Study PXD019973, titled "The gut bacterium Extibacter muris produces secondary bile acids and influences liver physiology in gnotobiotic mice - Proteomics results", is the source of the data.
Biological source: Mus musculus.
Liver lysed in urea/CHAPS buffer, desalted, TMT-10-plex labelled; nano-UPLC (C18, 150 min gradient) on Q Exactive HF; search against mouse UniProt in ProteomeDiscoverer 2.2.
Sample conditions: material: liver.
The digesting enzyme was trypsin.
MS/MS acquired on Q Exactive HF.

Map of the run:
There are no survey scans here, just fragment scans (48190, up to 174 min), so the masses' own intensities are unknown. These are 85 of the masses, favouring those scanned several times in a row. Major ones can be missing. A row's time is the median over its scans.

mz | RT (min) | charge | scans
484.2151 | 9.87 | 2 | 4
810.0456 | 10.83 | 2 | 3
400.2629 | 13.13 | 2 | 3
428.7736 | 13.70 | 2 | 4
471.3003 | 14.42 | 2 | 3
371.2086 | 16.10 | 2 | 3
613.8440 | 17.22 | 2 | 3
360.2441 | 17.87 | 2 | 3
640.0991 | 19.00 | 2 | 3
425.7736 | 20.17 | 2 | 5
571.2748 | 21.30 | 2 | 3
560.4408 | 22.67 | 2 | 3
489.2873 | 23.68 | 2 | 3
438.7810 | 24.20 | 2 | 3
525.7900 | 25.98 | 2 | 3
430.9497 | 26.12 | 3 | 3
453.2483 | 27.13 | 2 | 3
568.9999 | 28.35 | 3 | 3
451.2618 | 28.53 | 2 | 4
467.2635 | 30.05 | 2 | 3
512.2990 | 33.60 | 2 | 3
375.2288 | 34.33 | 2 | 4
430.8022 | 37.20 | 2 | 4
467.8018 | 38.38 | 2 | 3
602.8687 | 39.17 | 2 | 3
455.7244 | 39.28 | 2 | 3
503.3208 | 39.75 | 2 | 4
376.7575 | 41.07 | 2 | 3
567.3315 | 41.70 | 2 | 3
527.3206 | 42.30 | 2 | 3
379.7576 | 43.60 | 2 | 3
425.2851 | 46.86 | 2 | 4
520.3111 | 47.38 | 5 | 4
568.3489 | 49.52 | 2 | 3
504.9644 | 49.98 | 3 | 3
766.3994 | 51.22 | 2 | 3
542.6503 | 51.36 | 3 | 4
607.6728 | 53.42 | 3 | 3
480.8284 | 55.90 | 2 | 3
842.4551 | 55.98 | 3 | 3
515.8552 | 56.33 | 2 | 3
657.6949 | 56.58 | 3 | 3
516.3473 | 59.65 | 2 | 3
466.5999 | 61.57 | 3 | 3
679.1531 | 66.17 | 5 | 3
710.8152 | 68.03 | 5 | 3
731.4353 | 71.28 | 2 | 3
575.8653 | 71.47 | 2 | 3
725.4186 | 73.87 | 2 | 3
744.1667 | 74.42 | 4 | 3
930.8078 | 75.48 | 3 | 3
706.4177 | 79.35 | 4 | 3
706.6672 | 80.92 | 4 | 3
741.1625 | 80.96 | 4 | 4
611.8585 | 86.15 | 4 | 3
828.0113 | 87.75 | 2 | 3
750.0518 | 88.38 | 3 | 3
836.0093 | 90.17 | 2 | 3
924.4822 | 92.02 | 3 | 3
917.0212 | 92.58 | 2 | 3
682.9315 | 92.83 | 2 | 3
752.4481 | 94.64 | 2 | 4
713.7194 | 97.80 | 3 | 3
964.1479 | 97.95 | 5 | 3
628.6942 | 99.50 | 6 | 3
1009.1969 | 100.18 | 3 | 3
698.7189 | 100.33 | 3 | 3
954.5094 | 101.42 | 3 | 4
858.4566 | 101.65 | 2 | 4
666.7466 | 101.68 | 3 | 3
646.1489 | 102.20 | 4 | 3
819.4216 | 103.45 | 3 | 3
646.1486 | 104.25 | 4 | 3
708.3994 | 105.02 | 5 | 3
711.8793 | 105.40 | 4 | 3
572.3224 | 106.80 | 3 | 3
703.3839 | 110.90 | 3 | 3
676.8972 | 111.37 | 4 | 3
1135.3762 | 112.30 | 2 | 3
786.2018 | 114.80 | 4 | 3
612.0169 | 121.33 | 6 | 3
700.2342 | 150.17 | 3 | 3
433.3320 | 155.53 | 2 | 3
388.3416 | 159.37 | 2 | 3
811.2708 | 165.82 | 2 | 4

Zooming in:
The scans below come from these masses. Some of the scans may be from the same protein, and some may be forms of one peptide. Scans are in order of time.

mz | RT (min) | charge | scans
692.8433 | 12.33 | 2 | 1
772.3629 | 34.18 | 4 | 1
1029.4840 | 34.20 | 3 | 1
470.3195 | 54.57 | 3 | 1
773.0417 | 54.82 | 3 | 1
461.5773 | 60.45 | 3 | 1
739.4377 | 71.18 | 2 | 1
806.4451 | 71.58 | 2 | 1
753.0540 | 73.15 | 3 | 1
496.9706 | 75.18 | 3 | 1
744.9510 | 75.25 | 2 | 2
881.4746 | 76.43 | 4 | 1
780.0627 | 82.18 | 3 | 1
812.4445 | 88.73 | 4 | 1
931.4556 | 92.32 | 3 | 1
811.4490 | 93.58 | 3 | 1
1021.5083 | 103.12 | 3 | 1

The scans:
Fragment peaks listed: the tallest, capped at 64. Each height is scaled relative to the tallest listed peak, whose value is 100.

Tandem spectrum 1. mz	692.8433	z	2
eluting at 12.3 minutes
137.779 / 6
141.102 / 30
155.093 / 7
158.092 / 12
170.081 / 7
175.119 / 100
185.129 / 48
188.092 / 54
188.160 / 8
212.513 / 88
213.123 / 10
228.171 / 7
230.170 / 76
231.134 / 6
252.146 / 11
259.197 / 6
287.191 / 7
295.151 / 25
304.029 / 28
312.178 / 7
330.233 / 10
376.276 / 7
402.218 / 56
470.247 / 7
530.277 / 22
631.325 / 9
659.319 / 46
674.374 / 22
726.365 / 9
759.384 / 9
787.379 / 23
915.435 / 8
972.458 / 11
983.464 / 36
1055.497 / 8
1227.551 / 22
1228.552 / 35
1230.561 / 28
Interpretation: [+229.1629]-GDQEQQGTHR (confidence 0.99)
Peak annotations:
158.092,y1-17
175.119,y1
230.170,cleaved tag
259.197,a1
287.191,b1
295.151,y2-17
312.178,y2
402.218,b2
470.247,y4
530.277,b3
631.325,a4
659.319,b4
726.365,y6
759.384,a5
787.379,b5
915.435,b6
972.458,b7
983.464,y8
1055.497,b8-18

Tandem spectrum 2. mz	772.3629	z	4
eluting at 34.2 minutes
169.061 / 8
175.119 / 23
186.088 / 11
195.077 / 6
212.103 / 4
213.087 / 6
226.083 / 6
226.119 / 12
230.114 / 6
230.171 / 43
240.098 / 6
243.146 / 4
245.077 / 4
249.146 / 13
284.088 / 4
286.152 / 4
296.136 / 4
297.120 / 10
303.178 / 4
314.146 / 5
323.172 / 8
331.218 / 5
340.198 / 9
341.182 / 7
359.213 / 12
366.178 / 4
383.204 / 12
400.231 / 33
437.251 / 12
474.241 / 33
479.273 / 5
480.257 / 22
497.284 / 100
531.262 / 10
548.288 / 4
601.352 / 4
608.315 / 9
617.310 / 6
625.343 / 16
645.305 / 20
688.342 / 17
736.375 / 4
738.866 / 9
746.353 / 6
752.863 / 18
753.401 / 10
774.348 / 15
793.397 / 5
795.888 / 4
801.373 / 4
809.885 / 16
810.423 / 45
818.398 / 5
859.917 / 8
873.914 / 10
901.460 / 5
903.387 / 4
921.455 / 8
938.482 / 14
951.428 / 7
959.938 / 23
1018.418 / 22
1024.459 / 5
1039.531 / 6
Interpretation: [+229.1629]-EDGNEEDK[+229.1629]ENQGDETQGQQPPQR (confidence 0.99)
Peak annotations:
175.119,y1
186.088,internal-QG
212.103,internal-TQ-18
226.119,internal-QP
230.114,internal-TQ
230.171,cleaved tag
245.077,internal-ED
249.146,y4^2+
286.152,y2-17
303.178,y2
314.146,internal-QGQ
323.172,internal-QPP
331.218,a1
359.213,b1
383.204,y3-17
400.231,y3
474.241,b2
479.273,y4-18
480.257,y4-17
497.284,y4
531.262,b3
601.352,internal-K[+229.1629]EN
608.315,y5-17
617.310,a4
625.343,y5
645.305,b4
688.342,b8^2+
736.375,y6-17
746.353,a5
752.863,b9^2+
753.401,y6
774.348,b5
793.397,y7-17
801.373,b10-17^2+
809.885,b10^2+
810.423,y7
873.914,b11^2+
903.387,b6
921.455,y8-17
938.482,y8
951.428,b13-17^2+
959.938,b13^2+
1018.418,b7
1024.459,b14^2+
1039.531,y9

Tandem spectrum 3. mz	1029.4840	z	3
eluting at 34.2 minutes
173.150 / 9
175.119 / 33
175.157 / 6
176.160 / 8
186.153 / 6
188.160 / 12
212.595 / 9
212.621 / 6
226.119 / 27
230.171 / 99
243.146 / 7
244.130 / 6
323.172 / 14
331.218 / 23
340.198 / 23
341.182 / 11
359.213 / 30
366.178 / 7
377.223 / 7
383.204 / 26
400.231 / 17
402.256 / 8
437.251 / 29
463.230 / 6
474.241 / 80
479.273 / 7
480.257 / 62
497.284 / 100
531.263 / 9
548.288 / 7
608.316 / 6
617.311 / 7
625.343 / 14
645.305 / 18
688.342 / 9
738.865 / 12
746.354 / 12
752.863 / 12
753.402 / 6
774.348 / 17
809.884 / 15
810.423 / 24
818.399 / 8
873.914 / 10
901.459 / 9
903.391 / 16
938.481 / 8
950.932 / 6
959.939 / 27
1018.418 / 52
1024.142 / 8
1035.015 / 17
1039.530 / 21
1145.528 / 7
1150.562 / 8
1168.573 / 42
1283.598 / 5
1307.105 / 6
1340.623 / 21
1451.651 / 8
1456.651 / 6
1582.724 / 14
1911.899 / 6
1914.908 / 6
Same neutral mass as scan 2, at another charge and at about the same time. Shared peaks include scan 2's y1, y3, y4, y5, y6, y7, y8 and y9.
Interpretation: [+229.1629]-EDGNEEDK[+229.1629]ENQGDETQGQQPPQR (confidence 0.99)
Peak annotations:
175.119,y1
226.119,internal-QP
230.171,cleaved tag
323.172,internal-QPP
331.218,a1
359.213,b1
383.204,y3-17
400.231,y3
474.241,b2
479.273,y4-18
480.257,y4-17
497.284,y4
531.263,b3
608.316,y5-17
617.311,a4
625.343,y5
645.305,b4
688.342,b8^2+
746.354,a5
752.863,b9^2+
753.402,y6
774.348,b5
809.884,b10^2+
810.423,y7
873.914,b11^2+
903.391,b6
938.481,y8
950.932,b13-18^2+
959.939,b13^2+
1018.418,b7
1035.015,y16^2+
1039.530,y9
1150.562,y10-18
1168.573,y10
1283.598,y11
1307.105,y21^2+
1340.623,y12
1451.651,y13-17
1582.724,y14

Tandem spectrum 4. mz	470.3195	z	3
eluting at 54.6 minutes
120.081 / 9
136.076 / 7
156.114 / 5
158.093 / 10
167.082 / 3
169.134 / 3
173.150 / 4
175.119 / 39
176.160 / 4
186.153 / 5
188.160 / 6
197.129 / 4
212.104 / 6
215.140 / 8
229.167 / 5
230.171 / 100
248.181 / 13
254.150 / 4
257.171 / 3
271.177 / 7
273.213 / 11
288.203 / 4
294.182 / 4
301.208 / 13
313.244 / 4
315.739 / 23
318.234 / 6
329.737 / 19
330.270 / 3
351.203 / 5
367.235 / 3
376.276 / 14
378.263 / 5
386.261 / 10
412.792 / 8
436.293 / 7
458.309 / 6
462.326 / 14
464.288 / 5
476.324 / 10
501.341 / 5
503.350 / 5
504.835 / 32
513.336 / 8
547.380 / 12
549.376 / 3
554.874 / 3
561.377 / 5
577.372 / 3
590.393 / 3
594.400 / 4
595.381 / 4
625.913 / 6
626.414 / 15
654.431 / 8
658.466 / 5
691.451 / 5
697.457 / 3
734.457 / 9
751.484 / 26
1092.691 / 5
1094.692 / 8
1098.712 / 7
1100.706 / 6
Interpretation: [+229.1629]-AK[+229.1629]PPVGLLR (confidence 0.99)
Peak annotations:
158.093,y1-17
175.119,y1
230.171,cleaved tag
254.150,internal-PVG
271.177,y2-17
273.213,a1
288.203,y2
294.182,internal-PPV
301.208,b1
329.737,b2^2+
351.203,internal-PPVG
367.235,internal-PVGL
378.263,b3^2+
458.309,y4
464.288,internal-PPVGL
476.324,b5^2+
504.835,b6^2+
554.874,y8^2+
561.377,b7^2+
577.372,internal-PPVGLL
654.431,y6
658.466,b2
734.457,y7-17
751.484,y7

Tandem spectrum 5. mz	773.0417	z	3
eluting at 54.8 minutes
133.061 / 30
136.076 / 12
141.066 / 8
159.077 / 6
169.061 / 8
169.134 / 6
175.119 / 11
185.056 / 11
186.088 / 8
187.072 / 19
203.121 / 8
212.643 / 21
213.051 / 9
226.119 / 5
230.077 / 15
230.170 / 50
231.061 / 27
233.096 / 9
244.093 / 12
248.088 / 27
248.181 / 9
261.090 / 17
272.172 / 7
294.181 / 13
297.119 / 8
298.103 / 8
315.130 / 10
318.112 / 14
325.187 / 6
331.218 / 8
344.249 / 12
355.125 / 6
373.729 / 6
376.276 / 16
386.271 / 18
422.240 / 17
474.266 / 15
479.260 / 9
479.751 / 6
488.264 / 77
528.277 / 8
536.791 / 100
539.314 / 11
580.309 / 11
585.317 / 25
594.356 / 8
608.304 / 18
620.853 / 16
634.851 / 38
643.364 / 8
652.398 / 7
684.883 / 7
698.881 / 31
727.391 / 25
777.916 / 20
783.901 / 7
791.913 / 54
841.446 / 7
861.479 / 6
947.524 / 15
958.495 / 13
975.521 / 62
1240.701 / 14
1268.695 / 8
Interpretation: [+229.1629]-RPQYSNPPVQGEVMEGADN (confidence 0.99)
Peak annotations:
133.061,y1
136.076,Imm-Y
159.077,internal-GE-28
169.061,internal-GE-18
186.088,internal-QG
187.072,internal-GE
226.119,internal-PQ
230.077,y2-18
230.170,cleaved tag
231.061,y2-17
233.096,internal-ME-28
244.093,internal-GAD
248.088,y2
261.090,internal-ME
294.181,internal-PPV
297.119,internal-QGE-18
315.130,internal-QGE
318.112,internal-MEG
325.187,internal-PVQ
386.271,b1
422.240,b5-18^2+
479.260,b6-18^2+
479.751,b6-17^2+
488.264,b6^2+
528.277,b7-17^2+
536.791,b7^2+
585.317,b8^2+
594.356,b3-17
608.304,internal-PPVQGE
634.851,b9^2+
698.881,b10^2+
727.391,b11^2+
791.913,b12^2+
841.446,b13^2+
861.479,b5
947.524,a6
958.495,b6-17
975.521,b6
1240.701,a9
1268.695,b9

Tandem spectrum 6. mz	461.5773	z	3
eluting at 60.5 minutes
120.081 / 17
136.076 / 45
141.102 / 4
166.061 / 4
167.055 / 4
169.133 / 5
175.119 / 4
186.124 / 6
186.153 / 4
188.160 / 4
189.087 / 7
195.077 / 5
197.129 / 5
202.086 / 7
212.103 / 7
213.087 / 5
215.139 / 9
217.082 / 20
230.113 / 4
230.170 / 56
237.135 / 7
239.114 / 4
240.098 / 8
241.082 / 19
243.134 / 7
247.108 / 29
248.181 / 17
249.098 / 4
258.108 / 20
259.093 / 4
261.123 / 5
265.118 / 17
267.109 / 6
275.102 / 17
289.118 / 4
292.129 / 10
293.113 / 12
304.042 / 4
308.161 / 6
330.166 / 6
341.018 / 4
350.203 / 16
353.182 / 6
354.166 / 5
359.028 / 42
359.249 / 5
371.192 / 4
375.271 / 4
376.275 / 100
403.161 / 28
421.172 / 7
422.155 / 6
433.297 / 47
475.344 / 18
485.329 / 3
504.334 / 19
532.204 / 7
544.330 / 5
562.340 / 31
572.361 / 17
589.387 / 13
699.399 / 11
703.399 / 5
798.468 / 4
Interpretation: EYQELMNVK[+229.1629] (confidence 0.99)
Peak annotations:
136.076,Imm-Y
230.170,cleaved tag
265.118,a2
275.102,b2-18
293.113,b2
353.182,internal-QEL-18
359.249,y1-17
371.192,internal-QEL
376.275,y1
403.161,b3-18
421.172,b3
475.344,y2
532.204,b4-18
572.361,y3-17
589.387,y3
703.399,y4-17

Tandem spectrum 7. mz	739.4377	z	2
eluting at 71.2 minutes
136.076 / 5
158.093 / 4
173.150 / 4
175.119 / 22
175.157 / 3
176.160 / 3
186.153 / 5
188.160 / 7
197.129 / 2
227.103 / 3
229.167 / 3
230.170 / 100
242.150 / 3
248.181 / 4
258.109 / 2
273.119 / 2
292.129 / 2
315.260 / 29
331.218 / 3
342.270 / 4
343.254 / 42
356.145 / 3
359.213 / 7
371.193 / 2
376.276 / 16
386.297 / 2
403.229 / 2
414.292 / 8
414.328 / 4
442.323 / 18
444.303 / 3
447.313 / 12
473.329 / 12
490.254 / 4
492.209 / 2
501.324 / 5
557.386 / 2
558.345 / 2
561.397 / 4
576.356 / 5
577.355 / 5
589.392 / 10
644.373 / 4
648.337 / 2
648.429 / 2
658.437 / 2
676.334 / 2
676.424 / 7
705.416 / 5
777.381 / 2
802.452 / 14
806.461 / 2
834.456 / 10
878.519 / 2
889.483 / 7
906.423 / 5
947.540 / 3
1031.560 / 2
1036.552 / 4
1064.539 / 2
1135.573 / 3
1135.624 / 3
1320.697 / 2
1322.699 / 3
Interpretation: [+229.1629]-IVFSPEEAK[+229.1629] (confidence 0.99)
Peak annotations:
230.170,cleaved tag
315.260,a1
343.254,b1
356.145,internal-PEE
376.276,y1
414.328,a2
442.323,b2
447.313,y2
558.345,y3-18
561.397,a3
576.356,y3
589.392,b3
648.429,a4
676.424,b4
802.452,y5
889.483,y6
1031.560,b7
1036.552,y7
1135.624,y8

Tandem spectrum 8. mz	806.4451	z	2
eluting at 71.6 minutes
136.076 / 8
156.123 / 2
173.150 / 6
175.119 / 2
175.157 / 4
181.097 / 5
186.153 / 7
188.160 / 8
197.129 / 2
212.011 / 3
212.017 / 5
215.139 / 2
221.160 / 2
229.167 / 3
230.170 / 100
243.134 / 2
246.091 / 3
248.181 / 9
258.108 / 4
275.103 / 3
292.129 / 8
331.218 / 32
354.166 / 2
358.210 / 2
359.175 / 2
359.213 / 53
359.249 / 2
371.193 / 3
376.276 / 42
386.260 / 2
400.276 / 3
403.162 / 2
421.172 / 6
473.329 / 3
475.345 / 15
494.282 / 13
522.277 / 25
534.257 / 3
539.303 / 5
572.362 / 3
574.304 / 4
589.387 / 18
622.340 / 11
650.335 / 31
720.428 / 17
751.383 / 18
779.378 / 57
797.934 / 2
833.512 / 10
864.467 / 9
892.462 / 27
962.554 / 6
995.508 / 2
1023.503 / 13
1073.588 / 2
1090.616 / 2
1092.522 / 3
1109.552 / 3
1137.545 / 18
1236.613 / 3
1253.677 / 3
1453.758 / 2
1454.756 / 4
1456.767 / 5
Compared with scan 6, the neutral mass is about 229.17 Da heavier. Shared peaks include scan 6's y1, y2 and y3. Shifted by that mass: scan 6's b2 to 522.277, b3 to 650.335.
Interpretation: [+229.1629]-EYQELMNVK[+229.1629] (confidence 0.99)
Peak annotations:
136.076,Imm-Y
215.139,internal-EL-28
230.170,cleaved tag
243.134,internal-EL
246.091,internal-MN
258.108,internal-QE
292.129,internal-YQ
331.218,a1
359.175,internal-LMN
359.213,b1
359.249,y1-17
371.193,internal-QEL
376.276,y1
403.162,internal-YQE-18
421.172,internal-YQE
475.345,y2
494.282,a2
522.277,b2
534.257,internal-YQEL
572.362,y3-17
589.387,y3
622.340,a3
650.335,b3
720.428,y4
751.383,a4
779.378,b4
797.934,precursor-17^2+
833.512,y5
864.467,a5
892.462,b5
962.554,y6
995.508,a6
1023.503,b6
1073.588,y7-17
1090.616,y7
1109.552,a7
1137.545,b7
1236.613,b8
1253.677,y8

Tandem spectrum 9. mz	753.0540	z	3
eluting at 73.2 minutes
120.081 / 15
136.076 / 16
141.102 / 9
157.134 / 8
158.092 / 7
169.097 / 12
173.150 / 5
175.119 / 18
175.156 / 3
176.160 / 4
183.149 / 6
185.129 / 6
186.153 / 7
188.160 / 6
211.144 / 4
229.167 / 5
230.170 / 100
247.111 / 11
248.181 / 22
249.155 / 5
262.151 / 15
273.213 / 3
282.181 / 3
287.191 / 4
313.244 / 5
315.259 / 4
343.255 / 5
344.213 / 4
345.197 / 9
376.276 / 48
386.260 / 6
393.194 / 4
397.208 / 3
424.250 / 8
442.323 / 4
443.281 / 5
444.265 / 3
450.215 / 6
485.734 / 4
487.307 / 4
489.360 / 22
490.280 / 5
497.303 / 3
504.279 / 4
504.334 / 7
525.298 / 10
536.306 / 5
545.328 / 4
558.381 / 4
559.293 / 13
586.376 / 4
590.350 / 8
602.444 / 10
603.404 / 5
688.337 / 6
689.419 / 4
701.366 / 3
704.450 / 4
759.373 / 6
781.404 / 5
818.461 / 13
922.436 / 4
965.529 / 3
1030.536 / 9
Interpretation: [+229.1629]-DVDEAYMN[+0.9840]K[+229.1629]VELESR (confidence 0.85) or [+229.1629]-DVDEAYMNK[+229.1629]VELESR as its M+1 isotope (confidence 0.10)
Peak annotations, assuming the first:
136.076,Imm-Y
158.092,y1-17
175.119,y1
230.170,cleaved tag
262.151,y2
345.197,b1
444.265,b2
504.279,y4
545.328,y7^2+
559.293,b3
688.337,b4
759.373,b5
922.436,b6

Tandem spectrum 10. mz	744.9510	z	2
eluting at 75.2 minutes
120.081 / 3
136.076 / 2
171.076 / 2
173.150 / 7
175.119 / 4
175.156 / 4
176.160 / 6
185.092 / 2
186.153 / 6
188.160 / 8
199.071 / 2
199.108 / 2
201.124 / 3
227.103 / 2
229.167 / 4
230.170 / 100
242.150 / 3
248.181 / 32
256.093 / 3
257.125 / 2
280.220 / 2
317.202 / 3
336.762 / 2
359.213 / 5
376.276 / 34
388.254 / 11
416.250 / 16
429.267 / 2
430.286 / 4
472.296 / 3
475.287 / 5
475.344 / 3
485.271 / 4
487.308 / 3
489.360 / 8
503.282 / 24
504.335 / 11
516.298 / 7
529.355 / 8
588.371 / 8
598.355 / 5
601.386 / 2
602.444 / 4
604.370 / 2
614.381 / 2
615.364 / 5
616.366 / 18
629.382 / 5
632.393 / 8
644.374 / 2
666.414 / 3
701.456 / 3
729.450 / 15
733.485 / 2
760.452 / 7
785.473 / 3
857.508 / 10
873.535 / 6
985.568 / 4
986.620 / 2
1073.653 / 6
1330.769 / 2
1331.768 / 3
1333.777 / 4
Interpretation: [+229.1629]-WSLLQQQK[+229.1629] (confidence 0.99)
Peak annotations:
201.124,internal-SL
230.170,cleaved tag
242.150,internal-LQ
257.125,internal-QQ
376.276,y1
388.254,a1
416.250,b1
475.287,a2
485.271,b2-18
487.308,y2-17
503.282,b2
504.335,y2
588.371,a3
598.355,b3-18
614.381,y3-18
615.364,y3-17
616.366,b3
632.393,y3
701.456,a4
729.450,b4
760.452,y4
857.508,b5
873.535,y5
985.568,b6
986.620,y6
1073.653,y7

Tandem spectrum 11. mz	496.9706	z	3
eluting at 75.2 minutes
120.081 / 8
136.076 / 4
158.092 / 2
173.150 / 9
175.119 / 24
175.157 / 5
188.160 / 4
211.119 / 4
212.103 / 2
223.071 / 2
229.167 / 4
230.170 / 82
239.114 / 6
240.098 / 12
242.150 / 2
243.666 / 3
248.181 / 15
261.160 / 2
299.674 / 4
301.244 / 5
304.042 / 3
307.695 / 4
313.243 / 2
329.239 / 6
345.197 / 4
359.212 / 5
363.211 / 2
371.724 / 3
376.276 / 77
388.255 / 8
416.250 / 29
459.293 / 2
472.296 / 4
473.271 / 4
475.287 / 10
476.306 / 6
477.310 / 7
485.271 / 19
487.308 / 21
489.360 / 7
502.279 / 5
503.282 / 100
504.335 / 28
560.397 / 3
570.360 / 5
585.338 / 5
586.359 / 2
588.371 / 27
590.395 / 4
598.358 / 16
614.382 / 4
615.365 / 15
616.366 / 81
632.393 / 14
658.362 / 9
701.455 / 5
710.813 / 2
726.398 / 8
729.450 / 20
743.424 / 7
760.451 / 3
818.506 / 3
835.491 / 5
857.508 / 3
Same neutral mass as scan 10, at another charge and at about the same time. Recurring here: that scan's b2, b3, b4, b5, y1, y2, y3 and y4.
Interpretation: [+229.1629]-WSLLQQQK[+229.1629] (confidence 0.99)
Peak annotations:
230.170,cleaved tag
242.150,internal-LQ
376.276,y1
388.255,a1
416.250,b1
475.287,a2
485.271,b2-18
487.308,y2-17
503.282,b2
504.335,y2
588.371,a3
598.358,b3-18
614.382,y3-18
615.365,y3-17
616.366,b3
632.393,y3
701.455,a4
729.450,b4
743.424,y4-17
760.451,y4
857.508,b5

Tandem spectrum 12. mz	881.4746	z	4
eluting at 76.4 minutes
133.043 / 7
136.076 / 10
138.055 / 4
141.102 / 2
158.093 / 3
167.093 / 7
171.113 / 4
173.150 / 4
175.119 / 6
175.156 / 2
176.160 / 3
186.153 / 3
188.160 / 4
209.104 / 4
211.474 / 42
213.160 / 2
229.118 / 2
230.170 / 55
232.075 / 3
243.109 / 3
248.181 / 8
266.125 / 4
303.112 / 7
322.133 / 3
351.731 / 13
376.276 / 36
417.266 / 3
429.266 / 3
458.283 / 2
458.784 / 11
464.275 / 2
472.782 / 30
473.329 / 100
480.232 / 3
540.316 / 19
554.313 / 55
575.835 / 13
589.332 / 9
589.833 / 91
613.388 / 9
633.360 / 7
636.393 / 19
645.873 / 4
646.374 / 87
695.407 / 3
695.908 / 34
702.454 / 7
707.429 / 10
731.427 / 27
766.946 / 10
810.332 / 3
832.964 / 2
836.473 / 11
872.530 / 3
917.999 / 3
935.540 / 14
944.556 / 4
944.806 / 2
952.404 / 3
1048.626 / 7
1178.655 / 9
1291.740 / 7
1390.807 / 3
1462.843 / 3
Interpretation: [+229.1629]-K[+229.1629]DGGQYALVAAC[+57.0215]AAGGQGHAMIVEAYPK[+229.1629] as its M+2 isotope (confidence 0.98)
Peak annotations:
133.043,Imm-C(cam)
136.076,Imm-Y
171.113,internal-VA
209.104,internal-HA
213.160,internal-LV
229.118,internal-VE
230.170,cleaved tag
232.075,internal-AC[+57.0215]
243.109,internal-GGQ
266.125,internal-GHA
303.112,internal-AAC[+57.0215]
351.731,b2^2+
376.276,y1
472.782,b5^2+
473.329,y2
554.313,b6^2+
589.833,b7^2+
636.393,y3
646.374,b8^2+
695.908,b9^2+
702.454,b2
707.429,y4
731.427,b10^2+
766.946,b11^2+
836.473,y5
917.999,b14^2+
935.540,y6
944.556,b5
1048.626,y7
1178.655,b7
1291.740,b8
1390.807,b9

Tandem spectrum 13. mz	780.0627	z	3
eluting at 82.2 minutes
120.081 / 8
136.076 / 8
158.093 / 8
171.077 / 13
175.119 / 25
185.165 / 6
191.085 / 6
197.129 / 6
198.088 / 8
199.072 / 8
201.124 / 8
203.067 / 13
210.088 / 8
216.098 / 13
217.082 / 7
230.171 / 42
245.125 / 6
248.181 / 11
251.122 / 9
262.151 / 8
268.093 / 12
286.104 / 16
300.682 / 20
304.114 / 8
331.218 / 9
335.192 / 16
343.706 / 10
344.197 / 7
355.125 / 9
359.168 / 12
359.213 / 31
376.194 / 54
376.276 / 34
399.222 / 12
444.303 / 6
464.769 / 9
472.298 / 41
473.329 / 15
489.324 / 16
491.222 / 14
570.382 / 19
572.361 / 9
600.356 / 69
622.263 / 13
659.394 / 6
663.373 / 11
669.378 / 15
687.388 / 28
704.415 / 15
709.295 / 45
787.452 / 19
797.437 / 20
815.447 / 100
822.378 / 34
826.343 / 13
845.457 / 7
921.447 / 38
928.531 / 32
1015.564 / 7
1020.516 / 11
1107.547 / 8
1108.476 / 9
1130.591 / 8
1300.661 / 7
Interpretation: [+229.1629]-ELQSQISDTSVVLSMDNSR (confidence 0.99)
Peak annotations:
158.093,y1-17
175.119,y1
198.088,internal-QS-18
199.072,internal-DT-18
201.124,internal-IS
203.067,internal-SD
216.098,internal-QS
217.082,internal-DT
230.171,cleaved tag
245.125,y2-17
262.151,y2
286.104,internal-SDT-18
304.114,internal-SDT
331.218,a1
359.168,y3-17
359.213,b1
376.194,y3
444.303,a2
472.298,b2
491.222,y4
572.361,a3
600.356,b3
622.263,y5
659.394,a4
669.378,b4-18
687.388,b4
709.295,y6
787.452,a5
797.437,b5-18
815.447,b5
822.378,y7
921.447,y8
928.531,b6
1015.564,b7
1020.516,y9
1107.547,y10
1130.591,b8
1300.661,b10-18

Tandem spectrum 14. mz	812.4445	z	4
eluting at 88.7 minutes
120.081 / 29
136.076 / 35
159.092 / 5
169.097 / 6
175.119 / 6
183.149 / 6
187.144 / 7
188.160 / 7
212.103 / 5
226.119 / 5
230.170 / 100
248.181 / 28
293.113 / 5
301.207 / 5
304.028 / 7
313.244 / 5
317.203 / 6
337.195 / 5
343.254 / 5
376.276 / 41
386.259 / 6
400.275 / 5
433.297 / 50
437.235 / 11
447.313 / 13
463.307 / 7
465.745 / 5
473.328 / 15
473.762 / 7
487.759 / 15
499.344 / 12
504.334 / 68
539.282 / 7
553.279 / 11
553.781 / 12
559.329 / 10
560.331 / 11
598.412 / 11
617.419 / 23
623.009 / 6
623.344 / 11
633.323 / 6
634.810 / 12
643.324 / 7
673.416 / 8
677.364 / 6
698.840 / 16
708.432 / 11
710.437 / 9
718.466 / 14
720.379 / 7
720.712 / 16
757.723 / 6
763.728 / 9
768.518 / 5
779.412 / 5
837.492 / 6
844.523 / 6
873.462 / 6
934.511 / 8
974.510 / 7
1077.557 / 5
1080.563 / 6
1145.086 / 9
Interpretation: [+229.1629]-SRAEAETMYQIK[+229.1629]YEELQTLAGK[+229.1629] (confidence 0.99)
Peak annotations:
136.076,Imm-Y
230.170,cleaved tag
293.113,internal-YE
317.203,b1
337.195,b4^2+
376.276,y1
433.297,y2
437.235,b6^2+
487.759,b7^2+
504.334,y3
553.279,b8^2+
553.781,b8^2+ 13C
617.419,y4
623.009,b12^3+
623.344,b12^3+ 13C
634.810,b9^2+
677.364,b13^3+
698.840,b10^2+
718.466,y5
720.379,b14^3+
720.712,b14^3+ 13C
779.412,internal-K[+229.1629]YEE
873.462,b6
974.510,b7

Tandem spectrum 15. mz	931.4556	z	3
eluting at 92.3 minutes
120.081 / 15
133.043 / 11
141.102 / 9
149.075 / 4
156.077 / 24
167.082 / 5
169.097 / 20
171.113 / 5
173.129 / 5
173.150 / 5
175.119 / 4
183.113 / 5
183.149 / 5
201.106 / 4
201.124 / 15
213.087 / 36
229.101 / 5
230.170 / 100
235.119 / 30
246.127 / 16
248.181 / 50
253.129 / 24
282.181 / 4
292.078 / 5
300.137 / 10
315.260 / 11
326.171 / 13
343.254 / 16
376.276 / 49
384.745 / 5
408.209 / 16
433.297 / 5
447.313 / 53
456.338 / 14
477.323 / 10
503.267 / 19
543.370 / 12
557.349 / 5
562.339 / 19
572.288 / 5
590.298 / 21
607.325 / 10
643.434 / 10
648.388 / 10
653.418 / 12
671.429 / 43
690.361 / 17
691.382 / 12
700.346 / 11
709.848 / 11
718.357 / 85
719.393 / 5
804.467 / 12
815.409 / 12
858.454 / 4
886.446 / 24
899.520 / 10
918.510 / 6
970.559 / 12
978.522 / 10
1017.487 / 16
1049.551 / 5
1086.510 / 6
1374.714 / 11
Interpretation: [+229.1629]-DGTSQPAMC[+57.0215]LQPDIMNLEDAK[+229.1629] (confidence 0.90)
Peak annotations:
133.043,Imm-C(cam)
230.170,cleaved tag
300.137,internal-PAM
326.171,internal-PDI
376.276,y1
447.313,y2
503.267,b3
562.339,y3
572.288,b4-18
590.298,b4
690.361,a5
691.382,y4
700.346,b5-18
718.357,b5
804.467,y5
815.409,b6
858.454,a7
886.446,b7
918.510,y6
1017.487,b8
1049.551,y7
1374.714,y10

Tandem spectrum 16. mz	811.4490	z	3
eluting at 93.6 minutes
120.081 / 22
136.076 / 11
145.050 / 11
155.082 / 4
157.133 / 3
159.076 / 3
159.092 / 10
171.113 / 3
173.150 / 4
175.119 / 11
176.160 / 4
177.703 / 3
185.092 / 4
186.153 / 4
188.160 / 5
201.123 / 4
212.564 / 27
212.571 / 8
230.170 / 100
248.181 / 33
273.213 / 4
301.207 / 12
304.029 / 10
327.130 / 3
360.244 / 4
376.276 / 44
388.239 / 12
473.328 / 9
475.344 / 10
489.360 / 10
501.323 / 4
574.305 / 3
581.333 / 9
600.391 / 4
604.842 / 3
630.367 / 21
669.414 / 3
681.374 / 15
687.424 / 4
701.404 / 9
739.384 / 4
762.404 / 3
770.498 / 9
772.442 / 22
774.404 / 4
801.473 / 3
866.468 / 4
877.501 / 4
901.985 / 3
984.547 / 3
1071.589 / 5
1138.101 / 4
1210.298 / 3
Interpretation: [+229.1629]-ASLEAAIADAEQRGEMAIK[+229.1629] (confidence 0.99)
Peak annotations:
230.170,cleaved tag
273.213,a1
301.207,b1
360.244,a2
376.276,y1
388.239,b2
473.328,a3
489.360,y2
501.323,b3
581.333,y8^2+
630.367,b4
681.374,y10^2+
701.404,b5
772.442,b6
774.404,y12^2+
866.468,y14^2+
877.501,y6
901.985,y15^2+
1071.589,b9

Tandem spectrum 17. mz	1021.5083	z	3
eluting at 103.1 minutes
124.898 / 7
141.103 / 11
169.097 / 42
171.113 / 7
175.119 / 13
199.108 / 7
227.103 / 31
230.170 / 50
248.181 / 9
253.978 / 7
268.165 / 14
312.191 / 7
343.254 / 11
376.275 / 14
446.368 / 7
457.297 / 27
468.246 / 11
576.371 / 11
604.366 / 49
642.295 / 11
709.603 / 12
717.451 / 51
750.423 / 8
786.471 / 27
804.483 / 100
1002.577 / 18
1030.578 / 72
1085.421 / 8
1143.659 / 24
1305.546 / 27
Interpretation: [+229.1629]-LNFLSPELPAVAEFSTNETMGHSADR (confidence 0.90)
Peak annotations:
141.103,internal-PA-28
169.097,internal-PA
171.113,internal-AV
175.119,y1
199.108,internal-PE-28
227.103,internal-PE
230.170,cleaved tag
268.165,internal-PAV
343.254,b1
457.297,b2
468.246,internal-PAVAE
576.371,a3
604.366,b3
642.295,y6
717.451,b4
786.471,b5-18
804.483,b5
1002.577,a7
1030.578,b7
1143.659,b8
1305.546,y12

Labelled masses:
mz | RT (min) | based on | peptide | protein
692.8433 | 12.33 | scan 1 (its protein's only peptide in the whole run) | [+229.1629]-GDQEQQGTHR | Cd1d1 (or a close relative) (rests on one peptide)
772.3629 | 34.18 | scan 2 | [+229.1629]-EDGNEEDK[+229.1629]ENQGDETQGQQPPQR | Ybx1
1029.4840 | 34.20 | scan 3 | [+229.1629]-EDGNEEDK[+229.1629]ENQGDETQGQQPPQR | Ybx1
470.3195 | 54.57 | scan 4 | [+229.1629]-AK[+229.1629]PPVGLLR | Ces2a
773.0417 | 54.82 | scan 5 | [+229.1629]-RPQYSNPPVQGEVMEGADN | Ybx1
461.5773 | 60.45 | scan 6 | EYQELMNVK[+229.1629] | Krt8 (or a close relative)
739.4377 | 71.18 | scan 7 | [+229.1629]-IVFSPEEAK[+229.1629] | Sucla2
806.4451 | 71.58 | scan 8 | [+229.1629]-EYQELMNVK[+229.1629] | Krt8 (or a close relative)
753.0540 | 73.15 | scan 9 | [+229.1629]-DVDEAYMN[+0.9840]K[+229.1629]VELESR | Krt8 (or a close relative)
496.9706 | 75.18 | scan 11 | [+229.1629]-WSLLQQQK[+229.1629] | Krt8 (or a close relative)
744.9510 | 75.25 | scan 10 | [+229.1629]-WSLLQQQK[+229.1629] | Krt8 (or a close relative)
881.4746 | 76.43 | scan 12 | [+229.1629]-K[+229.1629]DGGQYALVAAC[+57.0215]AAGGQGHAMIVEAYPK[+229.1629] as its M+2 isotope | Hadhb
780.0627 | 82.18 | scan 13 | [+229.1629]-ELQSQISDTSVVLSMDNSR | Krt8 (or a close relative)
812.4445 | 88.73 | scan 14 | [+229.1629]-SRAEAETMYQIK[+229.1629]YEELQTLAGK[+229.1629] | Krt8 (or a close relative)
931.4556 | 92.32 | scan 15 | [+229.1629]-DGTSQPAMC[+57.0215]LQPDIMNLEDAK[+229.1629] | Ces2a
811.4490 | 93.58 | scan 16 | [+229.1629]-ASLEAAIADAEQRGEMAIK[+229.1629] | Krt8 (or a close relative)
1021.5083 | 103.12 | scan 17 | [+229.1629]-LNFLSPELPAVAEFSTNETMGHSADR | Hadhb

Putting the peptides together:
- Scans 2, 3 and 5: 2 peptides of Y-box-binding protein 1 (Ybx1, P62960). These scans cover residues 203-221 and 255-277 of its 322 residues.
- Scans 4 and 15: 2 peptides of Pyrethroid hydrolase Ces2a (Ces2a, Q8QZR3). These scans cover residues 64-72 and 87-107 of its 558 residues.
- Scans 6, 8, 9, 10, 11, 13, 14 and 16: 6 peptides of Keratin, type II cytoskeletal 8 (Krt8, P11679). These scans cover residues 129-136, 205-219, 240-258, 280-301, 335-353 and 379-387 of its 490 residues. 2 of the peptides could also come from a close relative.
- Scans 12 and 17: 2 peptides of Trifunctional enzyme subunit beta, mitochondrial (Hadhb, Q99JY0). These scans cover residues 205-230 and 448-475 of its 475 residues.